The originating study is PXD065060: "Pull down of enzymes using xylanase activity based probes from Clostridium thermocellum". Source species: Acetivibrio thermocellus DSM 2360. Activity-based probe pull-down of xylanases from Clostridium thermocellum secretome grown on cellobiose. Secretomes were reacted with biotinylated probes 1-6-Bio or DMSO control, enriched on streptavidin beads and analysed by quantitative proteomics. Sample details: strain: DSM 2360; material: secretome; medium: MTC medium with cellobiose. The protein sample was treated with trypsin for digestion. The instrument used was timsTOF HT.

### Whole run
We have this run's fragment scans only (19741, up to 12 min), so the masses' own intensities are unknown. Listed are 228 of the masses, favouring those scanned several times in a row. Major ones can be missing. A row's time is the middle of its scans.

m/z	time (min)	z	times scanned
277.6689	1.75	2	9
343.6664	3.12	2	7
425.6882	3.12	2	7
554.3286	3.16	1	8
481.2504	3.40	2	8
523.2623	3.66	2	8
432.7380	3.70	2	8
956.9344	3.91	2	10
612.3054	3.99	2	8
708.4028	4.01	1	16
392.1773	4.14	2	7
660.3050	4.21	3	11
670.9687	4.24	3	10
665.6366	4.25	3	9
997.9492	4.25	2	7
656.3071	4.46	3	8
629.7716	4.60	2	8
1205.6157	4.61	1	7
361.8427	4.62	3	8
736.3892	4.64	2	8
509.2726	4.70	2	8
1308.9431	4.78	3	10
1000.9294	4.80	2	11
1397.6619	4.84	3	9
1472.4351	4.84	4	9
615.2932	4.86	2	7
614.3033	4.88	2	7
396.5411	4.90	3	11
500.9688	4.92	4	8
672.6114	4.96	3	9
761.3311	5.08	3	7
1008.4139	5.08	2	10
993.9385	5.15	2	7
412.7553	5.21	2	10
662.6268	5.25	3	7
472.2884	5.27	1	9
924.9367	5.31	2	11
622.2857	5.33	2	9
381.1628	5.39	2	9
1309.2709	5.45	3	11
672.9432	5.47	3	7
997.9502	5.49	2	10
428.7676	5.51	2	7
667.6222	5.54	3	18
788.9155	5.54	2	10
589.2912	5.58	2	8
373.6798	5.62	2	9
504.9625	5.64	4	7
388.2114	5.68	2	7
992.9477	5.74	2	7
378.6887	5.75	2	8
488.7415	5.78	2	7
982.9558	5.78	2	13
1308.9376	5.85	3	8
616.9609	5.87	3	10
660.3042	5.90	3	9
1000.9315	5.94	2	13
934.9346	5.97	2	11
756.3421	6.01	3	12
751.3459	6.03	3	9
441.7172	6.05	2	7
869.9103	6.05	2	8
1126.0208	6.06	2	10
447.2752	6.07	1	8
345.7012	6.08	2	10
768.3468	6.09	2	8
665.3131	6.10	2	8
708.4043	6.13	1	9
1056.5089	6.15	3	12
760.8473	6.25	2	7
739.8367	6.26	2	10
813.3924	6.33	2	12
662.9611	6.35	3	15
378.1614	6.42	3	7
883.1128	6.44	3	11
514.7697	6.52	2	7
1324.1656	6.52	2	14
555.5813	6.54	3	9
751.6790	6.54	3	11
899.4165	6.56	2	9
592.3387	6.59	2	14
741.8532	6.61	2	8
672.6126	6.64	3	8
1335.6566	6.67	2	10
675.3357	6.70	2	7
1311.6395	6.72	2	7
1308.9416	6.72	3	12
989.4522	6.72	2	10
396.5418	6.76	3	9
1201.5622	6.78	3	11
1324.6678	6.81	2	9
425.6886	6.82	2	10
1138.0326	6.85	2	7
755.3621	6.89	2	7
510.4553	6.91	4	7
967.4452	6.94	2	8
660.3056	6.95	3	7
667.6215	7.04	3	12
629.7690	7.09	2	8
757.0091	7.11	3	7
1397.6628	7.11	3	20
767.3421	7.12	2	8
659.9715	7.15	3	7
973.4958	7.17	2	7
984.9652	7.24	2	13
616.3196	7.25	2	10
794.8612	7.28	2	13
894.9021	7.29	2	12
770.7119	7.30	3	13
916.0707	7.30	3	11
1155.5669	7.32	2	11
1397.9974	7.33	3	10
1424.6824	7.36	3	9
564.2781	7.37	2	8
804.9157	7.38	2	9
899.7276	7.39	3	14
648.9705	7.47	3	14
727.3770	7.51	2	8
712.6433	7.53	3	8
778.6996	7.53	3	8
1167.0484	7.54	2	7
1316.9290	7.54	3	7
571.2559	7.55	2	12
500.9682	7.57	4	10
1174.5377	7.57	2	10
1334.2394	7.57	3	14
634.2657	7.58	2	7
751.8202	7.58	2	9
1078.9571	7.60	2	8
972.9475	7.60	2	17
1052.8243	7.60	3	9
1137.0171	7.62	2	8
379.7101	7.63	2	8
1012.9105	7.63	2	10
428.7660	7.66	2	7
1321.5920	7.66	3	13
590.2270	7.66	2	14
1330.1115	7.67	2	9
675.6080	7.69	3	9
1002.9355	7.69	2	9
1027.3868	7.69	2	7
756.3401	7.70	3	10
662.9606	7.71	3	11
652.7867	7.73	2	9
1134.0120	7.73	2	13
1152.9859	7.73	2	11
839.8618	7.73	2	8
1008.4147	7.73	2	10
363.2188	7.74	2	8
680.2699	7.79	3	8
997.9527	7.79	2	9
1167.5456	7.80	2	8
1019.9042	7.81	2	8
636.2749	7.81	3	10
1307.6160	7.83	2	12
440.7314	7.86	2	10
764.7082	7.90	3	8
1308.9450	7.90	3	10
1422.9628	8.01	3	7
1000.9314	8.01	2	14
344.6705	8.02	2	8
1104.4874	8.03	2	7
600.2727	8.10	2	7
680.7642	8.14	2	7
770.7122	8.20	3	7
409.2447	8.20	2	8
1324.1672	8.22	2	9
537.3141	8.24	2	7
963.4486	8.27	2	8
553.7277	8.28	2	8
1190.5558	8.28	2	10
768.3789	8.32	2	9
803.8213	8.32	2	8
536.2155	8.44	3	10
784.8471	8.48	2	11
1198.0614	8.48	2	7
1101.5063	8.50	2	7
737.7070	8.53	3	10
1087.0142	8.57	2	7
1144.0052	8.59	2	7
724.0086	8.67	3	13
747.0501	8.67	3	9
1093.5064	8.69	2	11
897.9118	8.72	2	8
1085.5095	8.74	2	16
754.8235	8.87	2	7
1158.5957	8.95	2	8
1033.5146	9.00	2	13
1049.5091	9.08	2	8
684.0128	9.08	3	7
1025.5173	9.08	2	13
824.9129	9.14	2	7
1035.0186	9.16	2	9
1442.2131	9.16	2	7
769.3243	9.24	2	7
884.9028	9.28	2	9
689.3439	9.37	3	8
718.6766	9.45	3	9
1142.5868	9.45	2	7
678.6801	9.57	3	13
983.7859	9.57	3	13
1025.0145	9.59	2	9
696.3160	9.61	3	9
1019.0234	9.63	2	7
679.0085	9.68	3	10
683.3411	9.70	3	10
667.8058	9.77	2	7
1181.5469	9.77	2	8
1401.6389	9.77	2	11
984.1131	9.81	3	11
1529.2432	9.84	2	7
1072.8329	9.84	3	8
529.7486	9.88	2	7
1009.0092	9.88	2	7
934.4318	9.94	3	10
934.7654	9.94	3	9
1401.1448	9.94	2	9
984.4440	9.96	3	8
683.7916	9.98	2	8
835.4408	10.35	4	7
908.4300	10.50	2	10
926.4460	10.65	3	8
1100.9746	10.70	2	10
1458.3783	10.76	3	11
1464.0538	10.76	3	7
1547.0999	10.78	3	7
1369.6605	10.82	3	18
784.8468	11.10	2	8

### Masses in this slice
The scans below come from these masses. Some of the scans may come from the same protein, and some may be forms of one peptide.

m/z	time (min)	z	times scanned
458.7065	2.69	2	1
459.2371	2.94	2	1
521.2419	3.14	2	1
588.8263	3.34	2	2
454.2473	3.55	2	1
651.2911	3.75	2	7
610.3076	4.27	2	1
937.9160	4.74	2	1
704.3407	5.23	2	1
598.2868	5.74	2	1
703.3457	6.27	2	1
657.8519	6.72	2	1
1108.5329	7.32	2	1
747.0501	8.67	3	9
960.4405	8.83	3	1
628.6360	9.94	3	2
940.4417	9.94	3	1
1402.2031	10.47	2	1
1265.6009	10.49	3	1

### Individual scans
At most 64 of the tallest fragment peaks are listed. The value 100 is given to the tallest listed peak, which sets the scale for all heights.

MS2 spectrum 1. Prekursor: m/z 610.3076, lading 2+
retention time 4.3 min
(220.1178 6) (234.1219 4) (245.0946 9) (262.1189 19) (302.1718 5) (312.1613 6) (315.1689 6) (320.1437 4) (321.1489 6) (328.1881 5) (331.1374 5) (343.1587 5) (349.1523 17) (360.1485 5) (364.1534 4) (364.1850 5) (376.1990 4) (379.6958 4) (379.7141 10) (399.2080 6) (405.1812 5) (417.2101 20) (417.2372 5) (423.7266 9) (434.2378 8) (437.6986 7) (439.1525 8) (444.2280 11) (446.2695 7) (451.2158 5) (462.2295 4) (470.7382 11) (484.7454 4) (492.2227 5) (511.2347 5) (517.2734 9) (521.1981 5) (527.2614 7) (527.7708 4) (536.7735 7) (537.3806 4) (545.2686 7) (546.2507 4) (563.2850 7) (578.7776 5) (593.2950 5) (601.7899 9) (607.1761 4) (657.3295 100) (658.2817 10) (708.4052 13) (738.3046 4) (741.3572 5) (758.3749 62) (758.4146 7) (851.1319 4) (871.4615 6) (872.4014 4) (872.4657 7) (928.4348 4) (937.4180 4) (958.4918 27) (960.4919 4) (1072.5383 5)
Fragment assignments: 657.3295 b6 | 758.3749 b7 | 444.2280 y3-18 | 601.7899 precursor-17^2+ | 545.2686 y4-18 | 563.2850 y4 | 315.1689 b3 | 741.3572 b7-17 | 379.6958 b7^2+ | 546.2507 y9^2+ | 462.2295 y3
Likeliest peptide: KEGREGTWEK (prob. 70%); or anything else (prob. 30%)
Protein: PKD domain containing protein (Cthe_1235, A3DET8), if the peptide is right

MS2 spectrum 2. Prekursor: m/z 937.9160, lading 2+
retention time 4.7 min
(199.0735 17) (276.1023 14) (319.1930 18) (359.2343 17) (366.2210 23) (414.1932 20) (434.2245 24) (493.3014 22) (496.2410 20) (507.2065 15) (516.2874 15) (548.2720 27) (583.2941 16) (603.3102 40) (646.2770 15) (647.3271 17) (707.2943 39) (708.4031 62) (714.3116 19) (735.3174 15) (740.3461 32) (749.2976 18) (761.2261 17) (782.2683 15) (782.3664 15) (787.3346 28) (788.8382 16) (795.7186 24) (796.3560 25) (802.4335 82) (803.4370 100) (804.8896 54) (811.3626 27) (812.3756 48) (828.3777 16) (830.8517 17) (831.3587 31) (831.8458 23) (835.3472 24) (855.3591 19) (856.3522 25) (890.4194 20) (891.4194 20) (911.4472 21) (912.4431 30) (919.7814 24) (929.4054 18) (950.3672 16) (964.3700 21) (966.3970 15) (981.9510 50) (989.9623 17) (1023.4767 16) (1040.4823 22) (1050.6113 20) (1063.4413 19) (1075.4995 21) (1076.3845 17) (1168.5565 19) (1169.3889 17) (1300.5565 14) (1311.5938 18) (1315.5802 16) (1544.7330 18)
Fragment assignments: 812.3756 y7 | 707.2943 b6 | 831.3587 y15^2+ isotope | 787.3346 y14^2+ | 548.2720 y5 | 434.2245 y4 | 835.3472 b8 | 1040.4823 y9 | 911.4472 y8 | 1063.4413 b10 | 1168.5565 y11 | 714.3116 y13-17^2+ | 319.1930 y3 | 929.4054 precursor-17^2+ | 830.8517 y15^2+ | 1023.4767 y9-17 | 1315.5802 y12 | 276.1023 internal-M[+15.9949]GA
Likeliest peptide: TISEEM[+15.9949]GAEVTYNDATK (prob. 99%)
Protein: Copper amine oxidase-like domain-containing protein (Cthe_1912, A3DGQ2)

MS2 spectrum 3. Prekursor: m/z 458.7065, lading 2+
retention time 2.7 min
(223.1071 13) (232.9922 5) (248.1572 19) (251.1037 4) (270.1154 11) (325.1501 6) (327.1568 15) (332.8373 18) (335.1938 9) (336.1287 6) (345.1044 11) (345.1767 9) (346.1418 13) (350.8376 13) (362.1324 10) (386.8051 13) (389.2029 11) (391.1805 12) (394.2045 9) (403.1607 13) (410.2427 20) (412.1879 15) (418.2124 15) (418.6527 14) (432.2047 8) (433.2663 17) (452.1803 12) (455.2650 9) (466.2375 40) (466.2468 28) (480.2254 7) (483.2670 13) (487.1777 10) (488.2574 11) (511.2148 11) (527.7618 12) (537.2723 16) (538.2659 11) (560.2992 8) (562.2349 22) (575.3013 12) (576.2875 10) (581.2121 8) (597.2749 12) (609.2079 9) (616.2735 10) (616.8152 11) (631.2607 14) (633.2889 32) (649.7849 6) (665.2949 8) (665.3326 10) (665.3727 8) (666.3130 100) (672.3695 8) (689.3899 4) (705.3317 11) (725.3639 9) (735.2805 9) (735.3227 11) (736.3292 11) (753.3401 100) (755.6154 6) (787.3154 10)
Fragment assignments: 666.3130 y6 | 753.3401 y7 | 466.2375 y4 | 248.1572 y2 | 537.2723 y5 | 223.1071 a2 | 736.3292 y7-17 | 735.3227 y7-18 | 362.1324 b3-18 | 335.1938 y3 | 325.1501 y6-17^2+ | 251.1037 b2
Likeliest peptide: YSEAMSTK (prob. 99%)
Protein: Ig domain protein (Cthe_2348, A3DHX1)

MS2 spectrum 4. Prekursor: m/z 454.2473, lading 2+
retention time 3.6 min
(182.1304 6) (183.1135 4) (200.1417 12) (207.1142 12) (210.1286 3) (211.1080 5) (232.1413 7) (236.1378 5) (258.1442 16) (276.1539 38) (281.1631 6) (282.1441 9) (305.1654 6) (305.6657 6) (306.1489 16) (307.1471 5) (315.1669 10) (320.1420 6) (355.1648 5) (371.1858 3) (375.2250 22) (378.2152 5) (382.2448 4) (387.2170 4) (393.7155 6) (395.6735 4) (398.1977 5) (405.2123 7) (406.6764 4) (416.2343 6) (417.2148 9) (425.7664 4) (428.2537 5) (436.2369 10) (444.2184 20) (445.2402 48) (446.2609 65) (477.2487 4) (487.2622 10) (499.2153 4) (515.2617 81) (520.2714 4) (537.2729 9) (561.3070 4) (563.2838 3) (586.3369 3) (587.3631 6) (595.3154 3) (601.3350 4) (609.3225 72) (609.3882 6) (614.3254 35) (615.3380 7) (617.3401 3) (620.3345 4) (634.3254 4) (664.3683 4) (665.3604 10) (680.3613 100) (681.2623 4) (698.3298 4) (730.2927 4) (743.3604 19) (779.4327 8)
Fragment assignments: 680.3613 y6 | 515.2617 b5-18 | 609.3225 y5 | 446.2609 y4 | 445.2402 precursor-18^2+ | 276.1539 y2 | 614.3254 b6-18 | 375.2250 y3 | 444.2184 b4-18 | 743.3604 b7-18 | 258.1442 y2-18 | 200.1417 a2 | 282.1441 b3-17 | 779.4327 y7 | 405.2123 internal-VAYA | 305.1654 y5^2+ | 281.1631 b3-18 | 211.1080 b2-17 | 428.2537 y4-18
Likeliest peptide: QVAYAVEK (prob. 99%)
Protein: Ig domain protein (Cthe_2348, A3DHX1)

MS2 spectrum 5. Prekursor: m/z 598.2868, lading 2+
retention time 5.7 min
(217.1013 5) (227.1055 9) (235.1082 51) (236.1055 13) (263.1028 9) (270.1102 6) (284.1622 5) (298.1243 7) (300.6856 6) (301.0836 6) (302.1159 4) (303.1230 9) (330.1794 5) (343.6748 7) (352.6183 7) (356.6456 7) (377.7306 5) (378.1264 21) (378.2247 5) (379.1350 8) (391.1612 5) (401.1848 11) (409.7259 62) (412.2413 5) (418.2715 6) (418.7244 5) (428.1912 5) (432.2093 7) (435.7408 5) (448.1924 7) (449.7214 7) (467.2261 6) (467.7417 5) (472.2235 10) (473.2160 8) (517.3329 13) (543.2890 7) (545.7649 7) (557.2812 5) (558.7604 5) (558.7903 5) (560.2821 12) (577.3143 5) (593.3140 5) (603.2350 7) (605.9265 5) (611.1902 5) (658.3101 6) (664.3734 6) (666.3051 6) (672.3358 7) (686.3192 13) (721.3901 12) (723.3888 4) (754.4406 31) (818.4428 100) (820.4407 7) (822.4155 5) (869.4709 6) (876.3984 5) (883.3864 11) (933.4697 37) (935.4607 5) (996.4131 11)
Fragment assignments: 818.4428 y8 | 409.7259 y8^2+ | 235.1082 a2 | 933.4697 y9 | 754.4406 y8-64 | 378.1264 b3 | 517.3329 y5 | 721.3901 y7 | 401.1848 internal-PGM[+15.9949]V | 472.2235 internal-PGM[+15.9949]VA | 263.1028 b2 | 270.1102 internal-DPG | 664.3734 y6 | 418.2715 y4 | 869.4709 y9-64 | 302.1159 internal-PGM[+15.9949]
Likeliest peptide: DFDPGM[+15.9949]VAVTK (prob. 99%)
Protein: Copper amine oxidase-like domain-containing protein (Cthe_1912, A3DGQ2)

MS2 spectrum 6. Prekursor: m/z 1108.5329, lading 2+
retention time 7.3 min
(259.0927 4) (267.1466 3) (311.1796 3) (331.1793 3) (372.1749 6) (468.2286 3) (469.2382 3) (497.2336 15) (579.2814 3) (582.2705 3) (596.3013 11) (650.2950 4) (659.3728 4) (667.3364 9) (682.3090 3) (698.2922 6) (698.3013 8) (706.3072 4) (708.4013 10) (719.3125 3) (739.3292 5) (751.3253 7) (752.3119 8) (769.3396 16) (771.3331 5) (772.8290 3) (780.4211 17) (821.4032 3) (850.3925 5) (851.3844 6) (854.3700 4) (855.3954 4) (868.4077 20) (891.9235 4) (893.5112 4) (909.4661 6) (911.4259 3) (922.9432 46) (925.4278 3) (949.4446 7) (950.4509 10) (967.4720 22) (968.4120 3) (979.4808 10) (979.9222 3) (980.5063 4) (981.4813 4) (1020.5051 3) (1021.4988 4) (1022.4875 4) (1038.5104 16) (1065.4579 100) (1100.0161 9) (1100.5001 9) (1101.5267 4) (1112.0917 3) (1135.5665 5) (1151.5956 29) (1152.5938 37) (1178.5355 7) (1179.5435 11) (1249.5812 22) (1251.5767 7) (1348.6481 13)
Fragment assignments: 1065.4579 y9 | 922.9432 y17^2+ | 1152.5938 b11 isotope | 1151.5956 b11 | 1249.5812 y11 | 967.4720 b9 | 868.4077 b8 | 1038.5104 b10 | 769.3396 b7 | 497.2336 internal-PDNAV | 1348.6481 y12 | 596.3013 internal-PDNAVV | 950.4509 b9-17 | 979.4808 y18^2+ | 1100.0161 precursor-17^2+ | 752.3119 b7-17 | 698.3013 b6 | 949.4446 b9-18 | 751.3253 b7-18 | 1178.5355 y10 | 851.3844 b8-17 | 372.1749 b3 | 739.3292 y6 | 850.3925 b8-18 | 1021.4988 b10-17 | 854.3700 y7 | 259.0927 b2 | 469.2382 b4 | 682.3090 y5 | 968.4120 y8 | 1020.5051 b10-18
Likeliest peptide: EEIPDNAVVAIPNDGTNEYR (prob. 99%)
Protein: Lipoprotein (Cthe_1555, A3DFQ2)

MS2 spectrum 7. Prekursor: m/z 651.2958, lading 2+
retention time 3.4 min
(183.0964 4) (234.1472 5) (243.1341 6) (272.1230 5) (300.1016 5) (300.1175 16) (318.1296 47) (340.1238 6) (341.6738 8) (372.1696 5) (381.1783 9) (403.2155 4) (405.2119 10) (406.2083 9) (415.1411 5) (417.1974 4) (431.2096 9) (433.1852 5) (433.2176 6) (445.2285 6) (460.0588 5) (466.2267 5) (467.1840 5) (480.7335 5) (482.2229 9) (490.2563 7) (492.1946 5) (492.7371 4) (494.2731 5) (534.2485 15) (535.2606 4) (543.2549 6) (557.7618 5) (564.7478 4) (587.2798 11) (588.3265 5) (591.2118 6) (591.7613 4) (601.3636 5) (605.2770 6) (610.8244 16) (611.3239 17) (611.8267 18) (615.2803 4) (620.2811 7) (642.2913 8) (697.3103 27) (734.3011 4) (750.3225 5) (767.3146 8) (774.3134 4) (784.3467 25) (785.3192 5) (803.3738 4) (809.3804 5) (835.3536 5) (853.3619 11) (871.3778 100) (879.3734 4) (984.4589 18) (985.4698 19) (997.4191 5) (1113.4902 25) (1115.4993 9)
Fragment assignments: 871.3778 y8 | 318.1296 b3 | 697.3103 y6 | 784.3467 y7 | 1113.4902 y10 | 985.4698 y9 isotope | 984.4589 y9 | 300.1175 b3-18 | 534.2485 y5 | 853.3619 y8-18 | 405.2119 y4 | 431.2096 b4 | 767.3146 y7-17 | 642.2913 precursor-18^2+ | 243.1341 internal-EI | 605.2770 b6 | 750.3225 b7-18 | 234.1472 y2 | 403.2155 a4 | 417.1974 internal-SEIS | 492.7371 y9^2+ | 879.3734 b8-18 | 591.7613 y11-18^2+
Likeliest peptide: TSEISSYEGNSK (prob. 99%)
Protein: Copper amine oxidase-like domain-containing protein (Cthe_1912, A3DGQ2)

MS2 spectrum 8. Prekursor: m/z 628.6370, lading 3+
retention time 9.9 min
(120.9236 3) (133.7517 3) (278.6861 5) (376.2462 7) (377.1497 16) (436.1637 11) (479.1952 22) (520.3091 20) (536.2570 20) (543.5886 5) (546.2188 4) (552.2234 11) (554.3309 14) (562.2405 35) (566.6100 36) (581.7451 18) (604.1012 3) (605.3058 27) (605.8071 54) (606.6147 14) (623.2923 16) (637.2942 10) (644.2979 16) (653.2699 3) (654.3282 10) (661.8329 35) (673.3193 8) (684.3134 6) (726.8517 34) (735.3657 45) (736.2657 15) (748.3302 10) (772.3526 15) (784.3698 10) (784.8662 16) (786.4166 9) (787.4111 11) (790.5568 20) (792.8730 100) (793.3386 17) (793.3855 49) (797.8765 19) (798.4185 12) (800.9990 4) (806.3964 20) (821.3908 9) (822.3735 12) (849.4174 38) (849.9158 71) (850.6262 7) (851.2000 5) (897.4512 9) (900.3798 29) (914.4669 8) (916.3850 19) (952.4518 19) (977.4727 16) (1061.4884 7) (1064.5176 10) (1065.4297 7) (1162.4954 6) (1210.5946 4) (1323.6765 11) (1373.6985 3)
Fragment assignments: 792.8730 y12^2+ | 849.9158 y13^2+ isotope | 735.3657 y11^2+ | 849.4174 y13^2+ | 566.6100 y13^3+ | 661.8329 y10^2+ | 562.2405 b5 | 726.8517 y11-17^2+ | 520.3091 y4 | 784.8662 y12-17^2+ isotope | 784.3698 y12-17^2+ | 897.4512 y7-17 | 786.4166 y6 | 914.4669 y7
Likeliest peptide: GEIDFNFFQHEPYLK (prob. 99%)
Protein: Lipoprotein (Cthe_1555, A3DFQ2)

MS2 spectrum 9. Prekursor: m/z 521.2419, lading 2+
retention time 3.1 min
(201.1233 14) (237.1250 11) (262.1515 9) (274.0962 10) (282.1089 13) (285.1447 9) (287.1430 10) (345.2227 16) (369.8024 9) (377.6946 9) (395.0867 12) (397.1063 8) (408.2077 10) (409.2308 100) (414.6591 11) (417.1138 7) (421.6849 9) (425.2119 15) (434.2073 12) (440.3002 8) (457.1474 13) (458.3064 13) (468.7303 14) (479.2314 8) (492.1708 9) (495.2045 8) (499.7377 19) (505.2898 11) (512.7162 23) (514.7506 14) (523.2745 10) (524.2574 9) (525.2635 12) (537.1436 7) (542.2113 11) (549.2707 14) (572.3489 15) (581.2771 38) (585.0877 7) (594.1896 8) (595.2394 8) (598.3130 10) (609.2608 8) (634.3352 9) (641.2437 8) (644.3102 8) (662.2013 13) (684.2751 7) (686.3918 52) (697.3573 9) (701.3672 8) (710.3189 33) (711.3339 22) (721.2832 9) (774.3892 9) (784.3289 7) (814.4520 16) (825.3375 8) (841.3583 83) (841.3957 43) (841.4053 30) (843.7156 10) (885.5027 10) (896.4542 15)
Fragment assignments: 409.2308 y3 | 841.3583 y7 | 581.2771 y5 | 710.3189 y6 | 201.1233 b2 | 524.2574 y4
Likeliest peptide: SIMEGDPHR (prob. 99%)
Protein: NADH dehydrogenase (Quinone) (Cthe_0429, A3DCI8)

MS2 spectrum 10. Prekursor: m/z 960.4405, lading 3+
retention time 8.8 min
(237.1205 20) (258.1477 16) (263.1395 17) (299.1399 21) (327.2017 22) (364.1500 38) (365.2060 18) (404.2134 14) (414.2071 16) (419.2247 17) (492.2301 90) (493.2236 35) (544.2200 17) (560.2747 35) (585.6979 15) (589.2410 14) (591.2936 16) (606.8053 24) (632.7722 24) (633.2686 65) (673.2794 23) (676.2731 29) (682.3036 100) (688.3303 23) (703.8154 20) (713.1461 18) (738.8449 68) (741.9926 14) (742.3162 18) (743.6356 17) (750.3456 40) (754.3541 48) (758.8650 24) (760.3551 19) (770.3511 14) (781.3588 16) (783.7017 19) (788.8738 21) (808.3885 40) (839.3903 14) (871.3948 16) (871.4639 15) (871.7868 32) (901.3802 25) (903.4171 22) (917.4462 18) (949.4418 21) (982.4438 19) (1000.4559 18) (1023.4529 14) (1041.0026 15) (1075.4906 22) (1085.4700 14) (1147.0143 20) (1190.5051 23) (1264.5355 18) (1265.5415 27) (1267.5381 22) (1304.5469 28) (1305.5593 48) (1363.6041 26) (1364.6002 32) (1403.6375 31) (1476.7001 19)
Fragment assignments: 492.2301 y4 | 754.3541 y6 | 808.3885 y14^2+ | 750.3456 y13-17^2+ | 364.1500 b3 | 560.2747 b5 | 1364.6002 b13 isotope | 1403.6375 y12 | 1304.5469 y11 | 1265.5415 b12 isotope | 1363.6041 b13 | 758.8650 y13^2+ | 1190.5051 y10 | 688.3303 b6 | 327.2017 internal-LVN | 1075.4906 y9 | 949.4418 b9 | 1476.7001 b14 | 1000.4559 y8-18 | 1264.5355 b12 | 591.2936 y5 | 258.1477 y2-18 | 839.3903 y23^3+
Likeliest peptide: FSEPVQSSSDAEVLVNDGTYYVSEEK (prob. 99%)
Protein: Ig domain protein (Cthe_2348, A3DHX1)

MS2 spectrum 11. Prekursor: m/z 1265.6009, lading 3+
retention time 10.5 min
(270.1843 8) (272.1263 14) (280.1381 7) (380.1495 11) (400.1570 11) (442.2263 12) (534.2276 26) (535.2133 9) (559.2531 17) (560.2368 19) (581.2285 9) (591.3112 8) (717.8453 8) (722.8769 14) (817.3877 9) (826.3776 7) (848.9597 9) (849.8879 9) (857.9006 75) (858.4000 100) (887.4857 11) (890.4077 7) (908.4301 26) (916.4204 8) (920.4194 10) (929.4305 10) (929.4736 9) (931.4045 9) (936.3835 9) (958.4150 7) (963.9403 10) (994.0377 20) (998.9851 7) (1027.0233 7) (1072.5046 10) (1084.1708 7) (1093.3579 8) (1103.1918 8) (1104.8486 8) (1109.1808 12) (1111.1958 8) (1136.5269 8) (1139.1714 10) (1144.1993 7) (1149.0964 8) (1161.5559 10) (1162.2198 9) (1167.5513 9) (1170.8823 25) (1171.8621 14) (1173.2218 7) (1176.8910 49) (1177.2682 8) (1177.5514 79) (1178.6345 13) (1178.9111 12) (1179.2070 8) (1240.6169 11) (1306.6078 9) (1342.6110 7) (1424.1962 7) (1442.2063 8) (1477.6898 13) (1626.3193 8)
Fragment assignments: none
Likeliest peptide: unassigned

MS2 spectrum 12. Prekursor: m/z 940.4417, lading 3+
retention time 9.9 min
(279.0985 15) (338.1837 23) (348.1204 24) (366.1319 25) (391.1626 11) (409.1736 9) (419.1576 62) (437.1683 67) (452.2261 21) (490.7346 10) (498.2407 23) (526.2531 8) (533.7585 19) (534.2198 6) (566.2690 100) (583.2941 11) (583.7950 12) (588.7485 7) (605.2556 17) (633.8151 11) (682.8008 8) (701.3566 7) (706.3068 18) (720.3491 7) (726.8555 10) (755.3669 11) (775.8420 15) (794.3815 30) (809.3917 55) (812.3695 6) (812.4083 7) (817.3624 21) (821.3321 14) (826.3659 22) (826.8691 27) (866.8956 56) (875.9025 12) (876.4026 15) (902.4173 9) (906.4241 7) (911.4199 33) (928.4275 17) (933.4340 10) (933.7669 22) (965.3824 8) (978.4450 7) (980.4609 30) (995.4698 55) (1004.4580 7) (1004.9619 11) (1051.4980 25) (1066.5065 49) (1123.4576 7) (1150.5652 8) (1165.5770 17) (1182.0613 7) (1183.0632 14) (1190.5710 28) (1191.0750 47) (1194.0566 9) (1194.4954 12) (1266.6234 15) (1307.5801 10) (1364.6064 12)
Fragment assignments: none
Likeliest peptide: none found

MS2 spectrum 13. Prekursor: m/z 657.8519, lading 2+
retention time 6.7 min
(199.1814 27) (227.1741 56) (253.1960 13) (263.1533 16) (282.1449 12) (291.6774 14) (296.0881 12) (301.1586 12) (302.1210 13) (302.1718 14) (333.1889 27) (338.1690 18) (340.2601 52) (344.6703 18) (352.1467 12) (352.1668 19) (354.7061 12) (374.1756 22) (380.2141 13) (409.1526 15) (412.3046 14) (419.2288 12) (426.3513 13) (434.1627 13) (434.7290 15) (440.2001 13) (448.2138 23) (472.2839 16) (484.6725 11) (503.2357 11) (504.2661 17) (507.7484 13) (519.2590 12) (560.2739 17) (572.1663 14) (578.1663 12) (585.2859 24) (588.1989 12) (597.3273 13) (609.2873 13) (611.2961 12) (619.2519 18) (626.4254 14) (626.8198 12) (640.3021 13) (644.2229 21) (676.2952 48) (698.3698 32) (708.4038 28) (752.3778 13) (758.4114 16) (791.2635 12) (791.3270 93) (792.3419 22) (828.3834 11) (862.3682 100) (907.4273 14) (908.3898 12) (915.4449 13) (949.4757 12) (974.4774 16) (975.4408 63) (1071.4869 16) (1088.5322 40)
Fragment assignments: 862.3682 y8 | 791.3270 y7 | 975.4408 y9 | 227.1741 b2 | 340.2601 b3 | 676.2952 y6 | 1088.5322 y10 | 199.1814 a2 | 333.1889 y3 | 448.2138 y4 | 1071.4869 y10-17
Likeliest peptide: IILLADNNN[+0.9840]GTR (prob. 98%)
Protein: Uncharacterized protein (Cthe_2806, A3DJ76)

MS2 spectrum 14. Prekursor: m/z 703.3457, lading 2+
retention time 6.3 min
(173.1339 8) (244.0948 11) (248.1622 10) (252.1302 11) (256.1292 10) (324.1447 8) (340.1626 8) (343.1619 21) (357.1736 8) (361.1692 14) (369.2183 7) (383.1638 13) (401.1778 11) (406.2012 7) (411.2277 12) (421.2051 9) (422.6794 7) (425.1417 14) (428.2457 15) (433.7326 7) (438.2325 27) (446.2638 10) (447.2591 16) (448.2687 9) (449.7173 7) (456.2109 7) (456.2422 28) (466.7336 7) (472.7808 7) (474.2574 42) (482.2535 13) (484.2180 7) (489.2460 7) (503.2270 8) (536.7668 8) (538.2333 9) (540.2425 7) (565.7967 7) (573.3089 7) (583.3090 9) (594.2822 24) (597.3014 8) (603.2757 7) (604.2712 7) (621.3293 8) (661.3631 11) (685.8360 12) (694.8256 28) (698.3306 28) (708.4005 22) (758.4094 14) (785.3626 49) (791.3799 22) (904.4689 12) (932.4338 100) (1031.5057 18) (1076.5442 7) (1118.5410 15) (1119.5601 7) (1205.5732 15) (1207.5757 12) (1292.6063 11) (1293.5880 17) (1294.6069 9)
Fragment assignments: 932.4338 y8 | 785.3626 y7 | 474.2574 b5 | 698.3306 y6 | 456.2422 b5-18 | 694.8256 precursor-17^2+ | 594.2822 y11-18^2+ | 1031.5057 y9 | 1205.5732 y11 | 1118.5410 y10 | 482.2535 y4 | 411.2277 y3 | 1292.6063 y12 | 446.2638 a5 | 248.1622 y2 | 583.3090 y5 | 357.1736 b4-18 | 621.3293 b6
Likeliest peptide: ISSSVFSDTAYTK (prob. 99%)
Protein: Uncharacterized protein (Cthe_2806, A3DJ76)

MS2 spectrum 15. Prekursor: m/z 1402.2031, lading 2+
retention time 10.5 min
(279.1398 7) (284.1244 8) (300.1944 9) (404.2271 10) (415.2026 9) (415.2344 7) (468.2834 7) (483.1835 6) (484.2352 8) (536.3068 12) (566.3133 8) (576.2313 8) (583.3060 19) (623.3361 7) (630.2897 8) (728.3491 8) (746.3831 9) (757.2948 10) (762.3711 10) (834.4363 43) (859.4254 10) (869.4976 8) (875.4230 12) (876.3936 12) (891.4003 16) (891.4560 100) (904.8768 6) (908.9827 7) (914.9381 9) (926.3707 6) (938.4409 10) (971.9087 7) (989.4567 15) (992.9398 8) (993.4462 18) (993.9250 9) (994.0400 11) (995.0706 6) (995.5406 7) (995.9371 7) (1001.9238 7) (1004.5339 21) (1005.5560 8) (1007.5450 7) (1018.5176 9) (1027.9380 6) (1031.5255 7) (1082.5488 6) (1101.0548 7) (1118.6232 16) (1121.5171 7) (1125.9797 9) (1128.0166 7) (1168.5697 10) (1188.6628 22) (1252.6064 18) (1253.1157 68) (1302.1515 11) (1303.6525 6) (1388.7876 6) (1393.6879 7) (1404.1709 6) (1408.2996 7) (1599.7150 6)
Fragment assignments: 891.4560 y8 | 834.4363 y7 | 1188.6628 y11 | 1004.5339 y9 | 583.3060 b6 | 1252.6064 y23^2+ | 989.4567 b9 | 875.4230 b8 | 536.3068 y4 | 1302.1515 y24^2+ | 1168.5697 y21^2+ | 746.3831 b7 | 300.1944 b3 | 576.2313 internal-PADYE | 284.1244 internal-PAD | 728.3491 b7-18 | 468.2834 b5 | 623.3361 y5 | 1393.6879 precursor-17^2+ | 1388.7876 y13
Likeliest peptide: TVVPADYENPEAESIALIGPNSFEIK (prob. 99%)
Protein: Ig domain protein (Cthe_2348, A3DHX1)

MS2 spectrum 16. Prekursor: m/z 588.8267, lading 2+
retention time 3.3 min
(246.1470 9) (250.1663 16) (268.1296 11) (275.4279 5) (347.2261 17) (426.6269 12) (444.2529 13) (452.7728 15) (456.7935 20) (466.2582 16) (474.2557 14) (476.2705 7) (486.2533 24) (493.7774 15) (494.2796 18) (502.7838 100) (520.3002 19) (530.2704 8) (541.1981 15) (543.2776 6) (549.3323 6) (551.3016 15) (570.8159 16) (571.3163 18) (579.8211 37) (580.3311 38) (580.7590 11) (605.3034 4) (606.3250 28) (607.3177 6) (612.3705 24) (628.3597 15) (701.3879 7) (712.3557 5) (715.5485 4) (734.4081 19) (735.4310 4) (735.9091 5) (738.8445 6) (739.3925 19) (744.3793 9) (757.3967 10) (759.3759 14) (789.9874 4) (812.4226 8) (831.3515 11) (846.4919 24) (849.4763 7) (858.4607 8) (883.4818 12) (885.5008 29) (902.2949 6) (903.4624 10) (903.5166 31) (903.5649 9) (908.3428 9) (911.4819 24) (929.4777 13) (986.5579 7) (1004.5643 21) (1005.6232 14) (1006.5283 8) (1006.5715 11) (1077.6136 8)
Fragment assignments: 502.7838 y9^2+ | 579.8211 precursor-18^2+ | 903.5166 y8 | 885.5008 y8-18 | 911.4819 b9-18 | 846.4919 y7 | 486.2533 internal-KEEV | 1004.5643 y9 | 494.2796 y9-17^2+ | 347.2261 y3 | 493.7774 y9-18^2+ | 444.2529 b5 | 929.4777 b9 | 246.1470 a3 | 812.4226 b8-18 | 986.5579 y9-18 | 476.2705 y4 | 701.3879 b7 | 605.3034 y5
Likeliest peptide: TATGLKEEVTK (prob. 99%)
Protein: Ig domain protein (Cthe_2348, A3DHX1)

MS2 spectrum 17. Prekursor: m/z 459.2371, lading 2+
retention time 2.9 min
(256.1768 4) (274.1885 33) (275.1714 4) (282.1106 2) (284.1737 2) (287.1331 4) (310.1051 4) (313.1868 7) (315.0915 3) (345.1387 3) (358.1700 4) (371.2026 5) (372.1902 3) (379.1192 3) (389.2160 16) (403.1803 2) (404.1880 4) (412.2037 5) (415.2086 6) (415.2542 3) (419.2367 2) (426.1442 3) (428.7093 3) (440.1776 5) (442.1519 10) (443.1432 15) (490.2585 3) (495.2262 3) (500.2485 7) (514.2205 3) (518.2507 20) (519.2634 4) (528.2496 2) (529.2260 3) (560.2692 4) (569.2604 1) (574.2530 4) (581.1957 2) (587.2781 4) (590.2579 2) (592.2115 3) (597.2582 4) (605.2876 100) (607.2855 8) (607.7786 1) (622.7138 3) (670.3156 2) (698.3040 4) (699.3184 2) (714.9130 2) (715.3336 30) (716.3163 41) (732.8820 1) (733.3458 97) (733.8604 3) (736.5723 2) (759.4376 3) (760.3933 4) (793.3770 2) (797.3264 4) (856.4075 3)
Fragment assignments: 605.2876 y5 | 733.3458 y6 | 716.3163 y6-17 | 274.1885 y2 | 715.3336 y6-18 | 518.2507 y4 | 389.2160 y3 | 500.2485 y4-18 | 313.1868 b3 | 415.2086 y7-17^2+ | 371.2026 y3-18 | 358.1700 y6-18^2+ | 587.2781 y5-18 | 256.1768 y2-18 | 345.1387 internal-QSE | 372.1902 y3-17
Likeliest peptide: ALQSEDVR (prob. 99%)
Protein: Lipoprotein (Cthe_1555, A3DFQ2)

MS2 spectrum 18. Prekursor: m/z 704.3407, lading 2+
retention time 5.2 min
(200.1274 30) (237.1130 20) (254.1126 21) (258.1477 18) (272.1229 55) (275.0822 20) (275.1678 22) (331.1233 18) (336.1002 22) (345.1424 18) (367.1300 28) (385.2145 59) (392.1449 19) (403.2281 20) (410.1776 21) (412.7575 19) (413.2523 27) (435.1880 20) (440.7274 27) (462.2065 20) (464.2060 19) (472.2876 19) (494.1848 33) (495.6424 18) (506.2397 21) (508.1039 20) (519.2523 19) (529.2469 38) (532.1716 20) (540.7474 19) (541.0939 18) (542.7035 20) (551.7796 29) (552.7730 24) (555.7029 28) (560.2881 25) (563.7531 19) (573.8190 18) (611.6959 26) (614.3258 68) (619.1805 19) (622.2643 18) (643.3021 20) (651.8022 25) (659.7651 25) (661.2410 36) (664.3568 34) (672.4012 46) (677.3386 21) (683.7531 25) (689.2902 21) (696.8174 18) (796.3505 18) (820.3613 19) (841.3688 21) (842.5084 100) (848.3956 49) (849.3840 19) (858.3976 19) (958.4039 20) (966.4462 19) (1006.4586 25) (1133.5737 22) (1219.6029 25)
Fragment assignments: 614.3258 y5 | 385.2145 b4-18 | 272.1229 b3-18 | 1219.6029 y10 | 275.1678 y2 | 841.3688 y7-17 | 403.2281 y3 | 858.3976 y7 | 258.1477 y2-17
Likeliest peptide: TSTLFEDPNQQK (prob. 90%)
Protein: Endoglucanase C (celC, A3DJ77)

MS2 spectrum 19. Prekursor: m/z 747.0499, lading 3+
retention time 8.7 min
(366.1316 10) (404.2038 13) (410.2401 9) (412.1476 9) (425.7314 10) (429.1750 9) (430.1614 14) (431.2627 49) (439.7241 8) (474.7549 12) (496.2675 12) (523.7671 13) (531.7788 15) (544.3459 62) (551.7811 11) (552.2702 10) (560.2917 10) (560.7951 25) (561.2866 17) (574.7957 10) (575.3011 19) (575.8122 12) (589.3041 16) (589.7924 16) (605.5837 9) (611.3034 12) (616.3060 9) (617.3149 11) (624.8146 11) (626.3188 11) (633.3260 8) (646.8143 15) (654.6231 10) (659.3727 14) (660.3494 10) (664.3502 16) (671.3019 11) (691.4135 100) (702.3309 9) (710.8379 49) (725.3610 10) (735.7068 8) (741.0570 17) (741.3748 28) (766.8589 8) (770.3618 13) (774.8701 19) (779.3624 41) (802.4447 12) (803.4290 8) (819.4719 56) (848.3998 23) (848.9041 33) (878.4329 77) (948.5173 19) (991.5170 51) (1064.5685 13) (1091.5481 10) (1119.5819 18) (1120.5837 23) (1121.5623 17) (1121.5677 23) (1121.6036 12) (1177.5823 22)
Fragment assignments: none
Likeliest peptide: none found

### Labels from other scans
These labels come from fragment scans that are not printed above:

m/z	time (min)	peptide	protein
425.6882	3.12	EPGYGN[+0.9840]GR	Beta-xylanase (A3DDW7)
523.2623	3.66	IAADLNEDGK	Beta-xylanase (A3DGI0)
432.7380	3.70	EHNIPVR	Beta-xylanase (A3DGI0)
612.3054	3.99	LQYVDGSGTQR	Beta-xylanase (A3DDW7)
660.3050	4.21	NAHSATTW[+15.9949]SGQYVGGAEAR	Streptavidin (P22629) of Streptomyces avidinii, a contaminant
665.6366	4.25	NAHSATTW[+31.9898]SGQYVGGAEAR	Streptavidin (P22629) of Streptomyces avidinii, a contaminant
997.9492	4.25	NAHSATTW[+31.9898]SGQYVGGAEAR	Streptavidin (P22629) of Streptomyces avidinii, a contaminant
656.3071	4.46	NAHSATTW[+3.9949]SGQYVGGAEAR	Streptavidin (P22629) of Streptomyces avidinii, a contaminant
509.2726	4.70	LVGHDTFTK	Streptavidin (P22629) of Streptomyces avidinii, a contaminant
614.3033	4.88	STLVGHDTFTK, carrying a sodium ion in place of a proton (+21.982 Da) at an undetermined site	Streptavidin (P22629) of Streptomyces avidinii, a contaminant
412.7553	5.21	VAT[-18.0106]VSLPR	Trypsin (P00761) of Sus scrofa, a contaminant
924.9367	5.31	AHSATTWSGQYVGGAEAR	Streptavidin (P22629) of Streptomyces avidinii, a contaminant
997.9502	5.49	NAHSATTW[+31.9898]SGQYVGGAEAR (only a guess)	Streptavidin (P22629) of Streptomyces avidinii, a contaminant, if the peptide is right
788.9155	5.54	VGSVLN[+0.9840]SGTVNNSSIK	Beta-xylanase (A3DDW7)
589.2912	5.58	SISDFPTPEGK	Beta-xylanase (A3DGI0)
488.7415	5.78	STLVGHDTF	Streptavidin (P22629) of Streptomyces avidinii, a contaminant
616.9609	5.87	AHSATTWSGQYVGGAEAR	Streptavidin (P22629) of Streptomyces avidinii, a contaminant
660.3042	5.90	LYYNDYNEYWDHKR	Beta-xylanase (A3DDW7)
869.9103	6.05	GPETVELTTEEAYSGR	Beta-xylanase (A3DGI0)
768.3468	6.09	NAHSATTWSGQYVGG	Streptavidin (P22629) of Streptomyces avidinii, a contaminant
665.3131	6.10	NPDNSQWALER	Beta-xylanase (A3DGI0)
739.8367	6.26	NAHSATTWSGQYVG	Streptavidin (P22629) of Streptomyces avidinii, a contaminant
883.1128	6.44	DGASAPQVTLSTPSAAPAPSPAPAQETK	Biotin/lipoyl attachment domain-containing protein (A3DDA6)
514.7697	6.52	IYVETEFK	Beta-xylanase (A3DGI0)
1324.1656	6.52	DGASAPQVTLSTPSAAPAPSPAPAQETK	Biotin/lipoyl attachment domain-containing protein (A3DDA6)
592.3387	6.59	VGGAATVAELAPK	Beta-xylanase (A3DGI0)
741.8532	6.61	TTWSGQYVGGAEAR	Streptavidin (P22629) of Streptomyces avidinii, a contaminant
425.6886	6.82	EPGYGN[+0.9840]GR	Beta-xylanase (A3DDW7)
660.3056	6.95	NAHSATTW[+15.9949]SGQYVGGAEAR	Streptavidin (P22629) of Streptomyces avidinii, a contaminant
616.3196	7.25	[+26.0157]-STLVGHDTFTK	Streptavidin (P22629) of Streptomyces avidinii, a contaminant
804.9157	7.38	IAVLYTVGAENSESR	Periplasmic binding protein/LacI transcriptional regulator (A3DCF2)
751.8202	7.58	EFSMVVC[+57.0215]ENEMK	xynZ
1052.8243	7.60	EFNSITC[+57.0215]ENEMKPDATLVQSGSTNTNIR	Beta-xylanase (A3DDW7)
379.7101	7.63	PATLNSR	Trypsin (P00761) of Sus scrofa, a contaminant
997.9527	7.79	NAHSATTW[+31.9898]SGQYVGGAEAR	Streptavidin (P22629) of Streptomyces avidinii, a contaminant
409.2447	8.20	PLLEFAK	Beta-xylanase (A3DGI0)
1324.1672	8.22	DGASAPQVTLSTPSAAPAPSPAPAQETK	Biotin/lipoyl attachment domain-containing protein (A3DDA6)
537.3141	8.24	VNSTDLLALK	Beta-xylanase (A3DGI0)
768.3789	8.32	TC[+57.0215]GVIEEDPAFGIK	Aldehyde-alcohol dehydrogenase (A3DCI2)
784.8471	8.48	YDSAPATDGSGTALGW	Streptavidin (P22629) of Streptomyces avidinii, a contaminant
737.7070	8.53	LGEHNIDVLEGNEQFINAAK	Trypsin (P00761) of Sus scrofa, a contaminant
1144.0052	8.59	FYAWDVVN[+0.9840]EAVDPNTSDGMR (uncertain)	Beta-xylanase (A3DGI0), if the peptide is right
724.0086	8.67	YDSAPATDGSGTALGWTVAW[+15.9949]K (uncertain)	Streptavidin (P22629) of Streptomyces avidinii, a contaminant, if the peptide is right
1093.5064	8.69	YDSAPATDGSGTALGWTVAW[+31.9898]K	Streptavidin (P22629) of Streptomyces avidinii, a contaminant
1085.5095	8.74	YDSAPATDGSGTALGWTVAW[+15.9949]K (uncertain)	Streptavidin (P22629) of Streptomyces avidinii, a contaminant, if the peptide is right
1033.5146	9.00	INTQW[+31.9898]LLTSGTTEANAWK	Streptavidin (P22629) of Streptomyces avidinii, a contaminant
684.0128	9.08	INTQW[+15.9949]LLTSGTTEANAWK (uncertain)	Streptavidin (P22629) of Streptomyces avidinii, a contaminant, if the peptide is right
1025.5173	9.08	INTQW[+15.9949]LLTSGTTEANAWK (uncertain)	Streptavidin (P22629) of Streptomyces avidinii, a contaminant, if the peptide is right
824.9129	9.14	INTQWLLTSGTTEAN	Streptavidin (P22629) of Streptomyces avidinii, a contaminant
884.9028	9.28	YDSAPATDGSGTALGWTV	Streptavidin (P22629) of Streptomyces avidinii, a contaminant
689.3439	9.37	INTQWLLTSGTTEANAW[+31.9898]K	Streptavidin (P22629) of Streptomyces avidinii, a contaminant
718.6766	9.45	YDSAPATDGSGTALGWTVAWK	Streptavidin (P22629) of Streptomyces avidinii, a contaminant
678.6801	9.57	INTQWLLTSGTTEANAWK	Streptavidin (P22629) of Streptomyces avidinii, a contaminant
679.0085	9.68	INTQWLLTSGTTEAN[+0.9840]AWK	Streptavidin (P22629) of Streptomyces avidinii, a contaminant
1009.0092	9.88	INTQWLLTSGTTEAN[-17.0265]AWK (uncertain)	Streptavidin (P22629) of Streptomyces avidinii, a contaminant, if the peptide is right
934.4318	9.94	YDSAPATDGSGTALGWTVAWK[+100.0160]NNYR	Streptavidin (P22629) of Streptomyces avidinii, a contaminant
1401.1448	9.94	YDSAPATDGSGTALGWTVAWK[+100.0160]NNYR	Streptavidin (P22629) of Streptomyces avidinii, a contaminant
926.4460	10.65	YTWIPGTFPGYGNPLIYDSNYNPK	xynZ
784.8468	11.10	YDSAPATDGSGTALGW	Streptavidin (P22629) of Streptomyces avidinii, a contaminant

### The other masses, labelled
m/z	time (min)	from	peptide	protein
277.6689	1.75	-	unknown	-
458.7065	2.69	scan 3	YSEAMSTK	Ig domain protein (A3DHX1)
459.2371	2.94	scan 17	ALQSEDVR	Lipoprotein (A3DFQ2)
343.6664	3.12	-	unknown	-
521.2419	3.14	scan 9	SIMEGDPHR	NADH dehydrogenase (Quinone) (A3DCI8)
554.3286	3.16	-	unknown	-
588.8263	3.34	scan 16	TATGLKEEVTK	Ig domain protein (A3DHX1)
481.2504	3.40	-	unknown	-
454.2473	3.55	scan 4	QVAYAVEK	Ig domain protein (A3DHX1)
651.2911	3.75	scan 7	TSEISSYEGNSK	Copper amine oxidase-like domain-containing protein (A3DGQ2)
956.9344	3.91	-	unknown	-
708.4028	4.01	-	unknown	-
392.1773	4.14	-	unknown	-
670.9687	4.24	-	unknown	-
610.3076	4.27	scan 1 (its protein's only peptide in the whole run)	KEGREGTWEK (uncertain)	PKD domain containing protein (A3DET8), if the peptide is right (rests on one peptide)
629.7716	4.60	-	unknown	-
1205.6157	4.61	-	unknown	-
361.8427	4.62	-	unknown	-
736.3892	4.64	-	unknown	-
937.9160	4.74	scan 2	TISEEM[+15.9949]GAEVTYNDATK	Copper amine oxidase-like domain-containing protein (A3DGQ2)
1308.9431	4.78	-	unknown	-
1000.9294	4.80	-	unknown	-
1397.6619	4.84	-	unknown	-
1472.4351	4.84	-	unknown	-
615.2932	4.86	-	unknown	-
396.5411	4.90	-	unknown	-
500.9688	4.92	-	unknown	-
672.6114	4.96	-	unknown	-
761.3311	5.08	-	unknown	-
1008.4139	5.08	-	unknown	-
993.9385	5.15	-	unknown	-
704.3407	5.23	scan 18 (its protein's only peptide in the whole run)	TSTLFEDPNQQK	celC (rests on one peptide)
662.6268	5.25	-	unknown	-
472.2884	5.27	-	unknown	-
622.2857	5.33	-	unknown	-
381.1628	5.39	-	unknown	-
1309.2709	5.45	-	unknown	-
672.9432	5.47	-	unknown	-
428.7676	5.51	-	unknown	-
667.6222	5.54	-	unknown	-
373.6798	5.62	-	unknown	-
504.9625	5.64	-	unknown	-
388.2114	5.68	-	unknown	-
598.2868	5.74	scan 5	DFDPGM[+15.9949]VAVTK	Copper amine oxidase-like domain-containing protein (A3DGQ2)
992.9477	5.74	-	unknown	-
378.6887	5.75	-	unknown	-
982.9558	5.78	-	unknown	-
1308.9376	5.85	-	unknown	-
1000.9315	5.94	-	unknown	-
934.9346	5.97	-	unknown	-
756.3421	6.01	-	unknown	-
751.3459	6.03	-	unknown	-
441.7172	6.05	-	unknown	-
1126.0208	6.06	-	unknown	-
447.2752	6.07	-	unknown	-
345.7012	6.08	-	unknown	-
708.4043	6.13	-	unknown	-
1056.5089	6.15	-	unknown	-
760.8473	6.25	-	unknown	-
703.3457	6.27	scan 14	ISSSVFSDTAYTK	Uncharacterized protein (A3DJ76)
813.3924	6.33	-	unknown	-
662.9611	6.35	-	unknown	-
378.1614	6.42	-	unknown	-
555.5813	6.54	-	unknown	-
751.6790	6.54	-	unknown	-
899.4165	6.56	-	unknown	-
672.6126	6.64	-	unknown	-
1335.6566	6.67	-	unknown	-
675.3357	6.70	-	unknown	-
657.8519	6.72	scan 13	IILLADNNN[+0.9840]GTR	Uncharacterized protein (A3DJ76)
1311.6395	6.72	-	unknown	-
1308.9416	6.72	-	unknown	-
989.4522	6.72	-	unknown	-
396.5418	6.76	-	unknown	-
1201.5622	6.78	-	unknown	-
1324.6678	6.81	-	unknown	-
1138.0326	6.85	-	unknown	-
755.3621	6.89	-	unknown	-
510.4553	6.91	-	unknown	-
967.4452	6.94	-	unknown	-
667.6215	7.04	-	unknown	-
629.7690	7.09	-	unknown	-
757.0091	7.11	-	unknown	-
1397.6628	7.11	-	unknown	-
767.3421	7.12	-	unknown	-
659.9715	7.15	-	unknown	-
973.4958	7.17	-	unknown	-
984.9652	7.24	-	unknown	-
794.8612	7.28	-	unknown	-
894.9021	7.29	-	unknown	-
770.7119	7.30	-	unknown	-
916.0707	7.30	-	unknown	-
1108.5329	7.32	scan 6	EEIPDNAVVAIPNDGTNEYR	Lipoprotein (A3DFQ2)
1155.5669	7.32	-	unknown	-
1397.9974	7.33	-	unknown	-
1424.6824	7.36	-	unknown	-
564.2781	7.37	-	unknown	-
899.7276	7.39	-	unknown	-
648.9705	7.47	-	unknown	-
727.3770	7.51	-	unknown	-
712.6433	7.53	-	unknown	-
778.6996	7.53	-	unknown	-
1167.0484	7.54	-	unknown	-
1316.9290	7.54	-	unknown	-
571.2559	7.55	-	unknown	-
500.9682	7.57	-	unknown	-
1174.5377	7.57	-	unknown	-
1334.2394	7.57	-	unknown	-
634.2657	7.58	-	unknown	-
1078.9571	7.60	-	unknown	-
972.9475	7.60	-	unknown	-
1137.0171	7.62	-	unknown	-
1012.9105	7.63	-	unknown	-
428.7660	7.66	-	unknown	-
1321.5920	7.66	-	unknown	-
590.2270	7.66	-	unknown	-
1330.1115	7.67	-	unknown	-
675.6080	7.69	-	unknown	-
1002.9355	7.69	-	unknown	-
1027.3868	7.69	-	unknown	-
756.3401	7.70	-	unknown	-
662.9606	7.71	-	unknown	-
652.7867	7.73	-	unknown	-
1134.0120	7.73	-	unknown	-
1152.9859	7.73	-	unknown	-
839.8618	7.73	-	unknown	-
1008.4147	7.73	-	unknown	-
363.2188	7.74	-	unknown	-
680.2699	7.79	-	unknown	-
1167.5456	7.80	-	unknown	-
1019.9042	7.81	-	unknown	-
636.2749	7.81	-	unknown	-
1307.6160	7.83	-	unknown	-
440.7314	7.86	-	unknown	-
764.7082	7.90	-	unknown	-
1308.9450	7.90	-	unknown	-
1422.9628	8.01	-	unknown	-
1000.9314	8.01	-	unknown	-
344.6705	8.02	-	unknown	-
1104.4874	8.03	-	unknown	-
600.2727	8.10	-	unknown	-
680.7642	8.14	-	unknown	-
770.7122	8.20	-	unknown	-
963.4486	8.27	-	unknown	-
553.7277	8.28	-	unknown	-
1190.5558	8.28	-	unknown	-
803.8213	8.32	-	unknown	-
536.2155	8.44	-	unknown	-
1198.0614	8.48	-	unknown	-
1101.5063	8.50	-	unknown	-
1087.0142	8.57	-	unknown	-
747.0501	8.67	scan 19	unknown	-
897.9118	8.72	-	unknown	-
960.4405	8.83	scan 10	FSEPVQSSSDAEVLVNDGTYYVSEEK	Ig domain protein (A3DHX1)
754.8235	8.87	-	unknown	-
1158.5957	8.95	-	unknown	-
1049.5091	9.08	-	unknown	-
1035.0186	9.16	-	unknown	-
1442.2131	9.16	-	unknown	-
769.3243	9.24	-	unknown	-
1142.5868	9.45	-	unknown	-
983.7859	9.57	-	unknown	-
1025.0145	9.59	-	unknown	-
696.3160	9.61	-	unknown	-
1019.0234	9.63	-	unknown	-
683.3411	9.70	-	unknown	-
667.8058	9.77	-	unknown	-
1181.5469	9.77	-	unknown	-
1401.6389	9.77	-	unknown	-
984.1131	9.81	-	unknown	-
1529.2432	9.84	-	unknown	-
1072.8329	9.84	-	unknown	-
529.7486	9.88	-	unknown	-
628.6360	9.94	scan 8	GEIDFNFFQHEPYLK	Lipoprotein (A3DFQ2)
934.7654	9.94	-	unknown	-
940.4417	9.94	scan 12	unknown	-
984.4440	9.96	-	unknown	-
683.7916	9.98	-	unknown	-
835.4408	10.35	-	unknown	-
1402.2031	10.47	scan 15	TVVPADYENPEAESIALIGPNSFEIK	Ig domain protein (A3DHX1)
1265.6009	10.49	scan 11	unknown	-
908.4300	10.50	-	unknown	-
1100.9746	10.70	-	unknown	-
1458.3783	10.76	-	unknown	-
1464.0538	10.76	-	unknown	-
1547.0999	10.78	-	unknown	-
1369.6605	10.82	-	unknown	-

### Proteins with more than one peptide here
- Scans 2, 5 and 7: 3 peptides of Copper amine oxidase-like domain-containing protein (Cthe_1912, A3DGQ2). These scans cover residues 38-49, 196-206 and 451-467 of its 535 residues.
- Scans 3, 4, 10, 15 and 16: 5 peptides of Ig domain protein (Cthe_2348, A3DHX1). These scans cover residues 108-115, 379-441 and 731-738 of its 1036 residues.
- Scans 6, 8 and 17: 3 peptides of Lipoprotein (Cthe_1555, A3DFQ2). These scans cover residues 101-115, 147-166 and 269-276 of its 294 residues.
- Scans 13 and 14: 2 peptides of Uncharacterized protein (Cthe_2806, A3DJ76). These scans cover residues 53-64 and 174-186 of its 234 residues.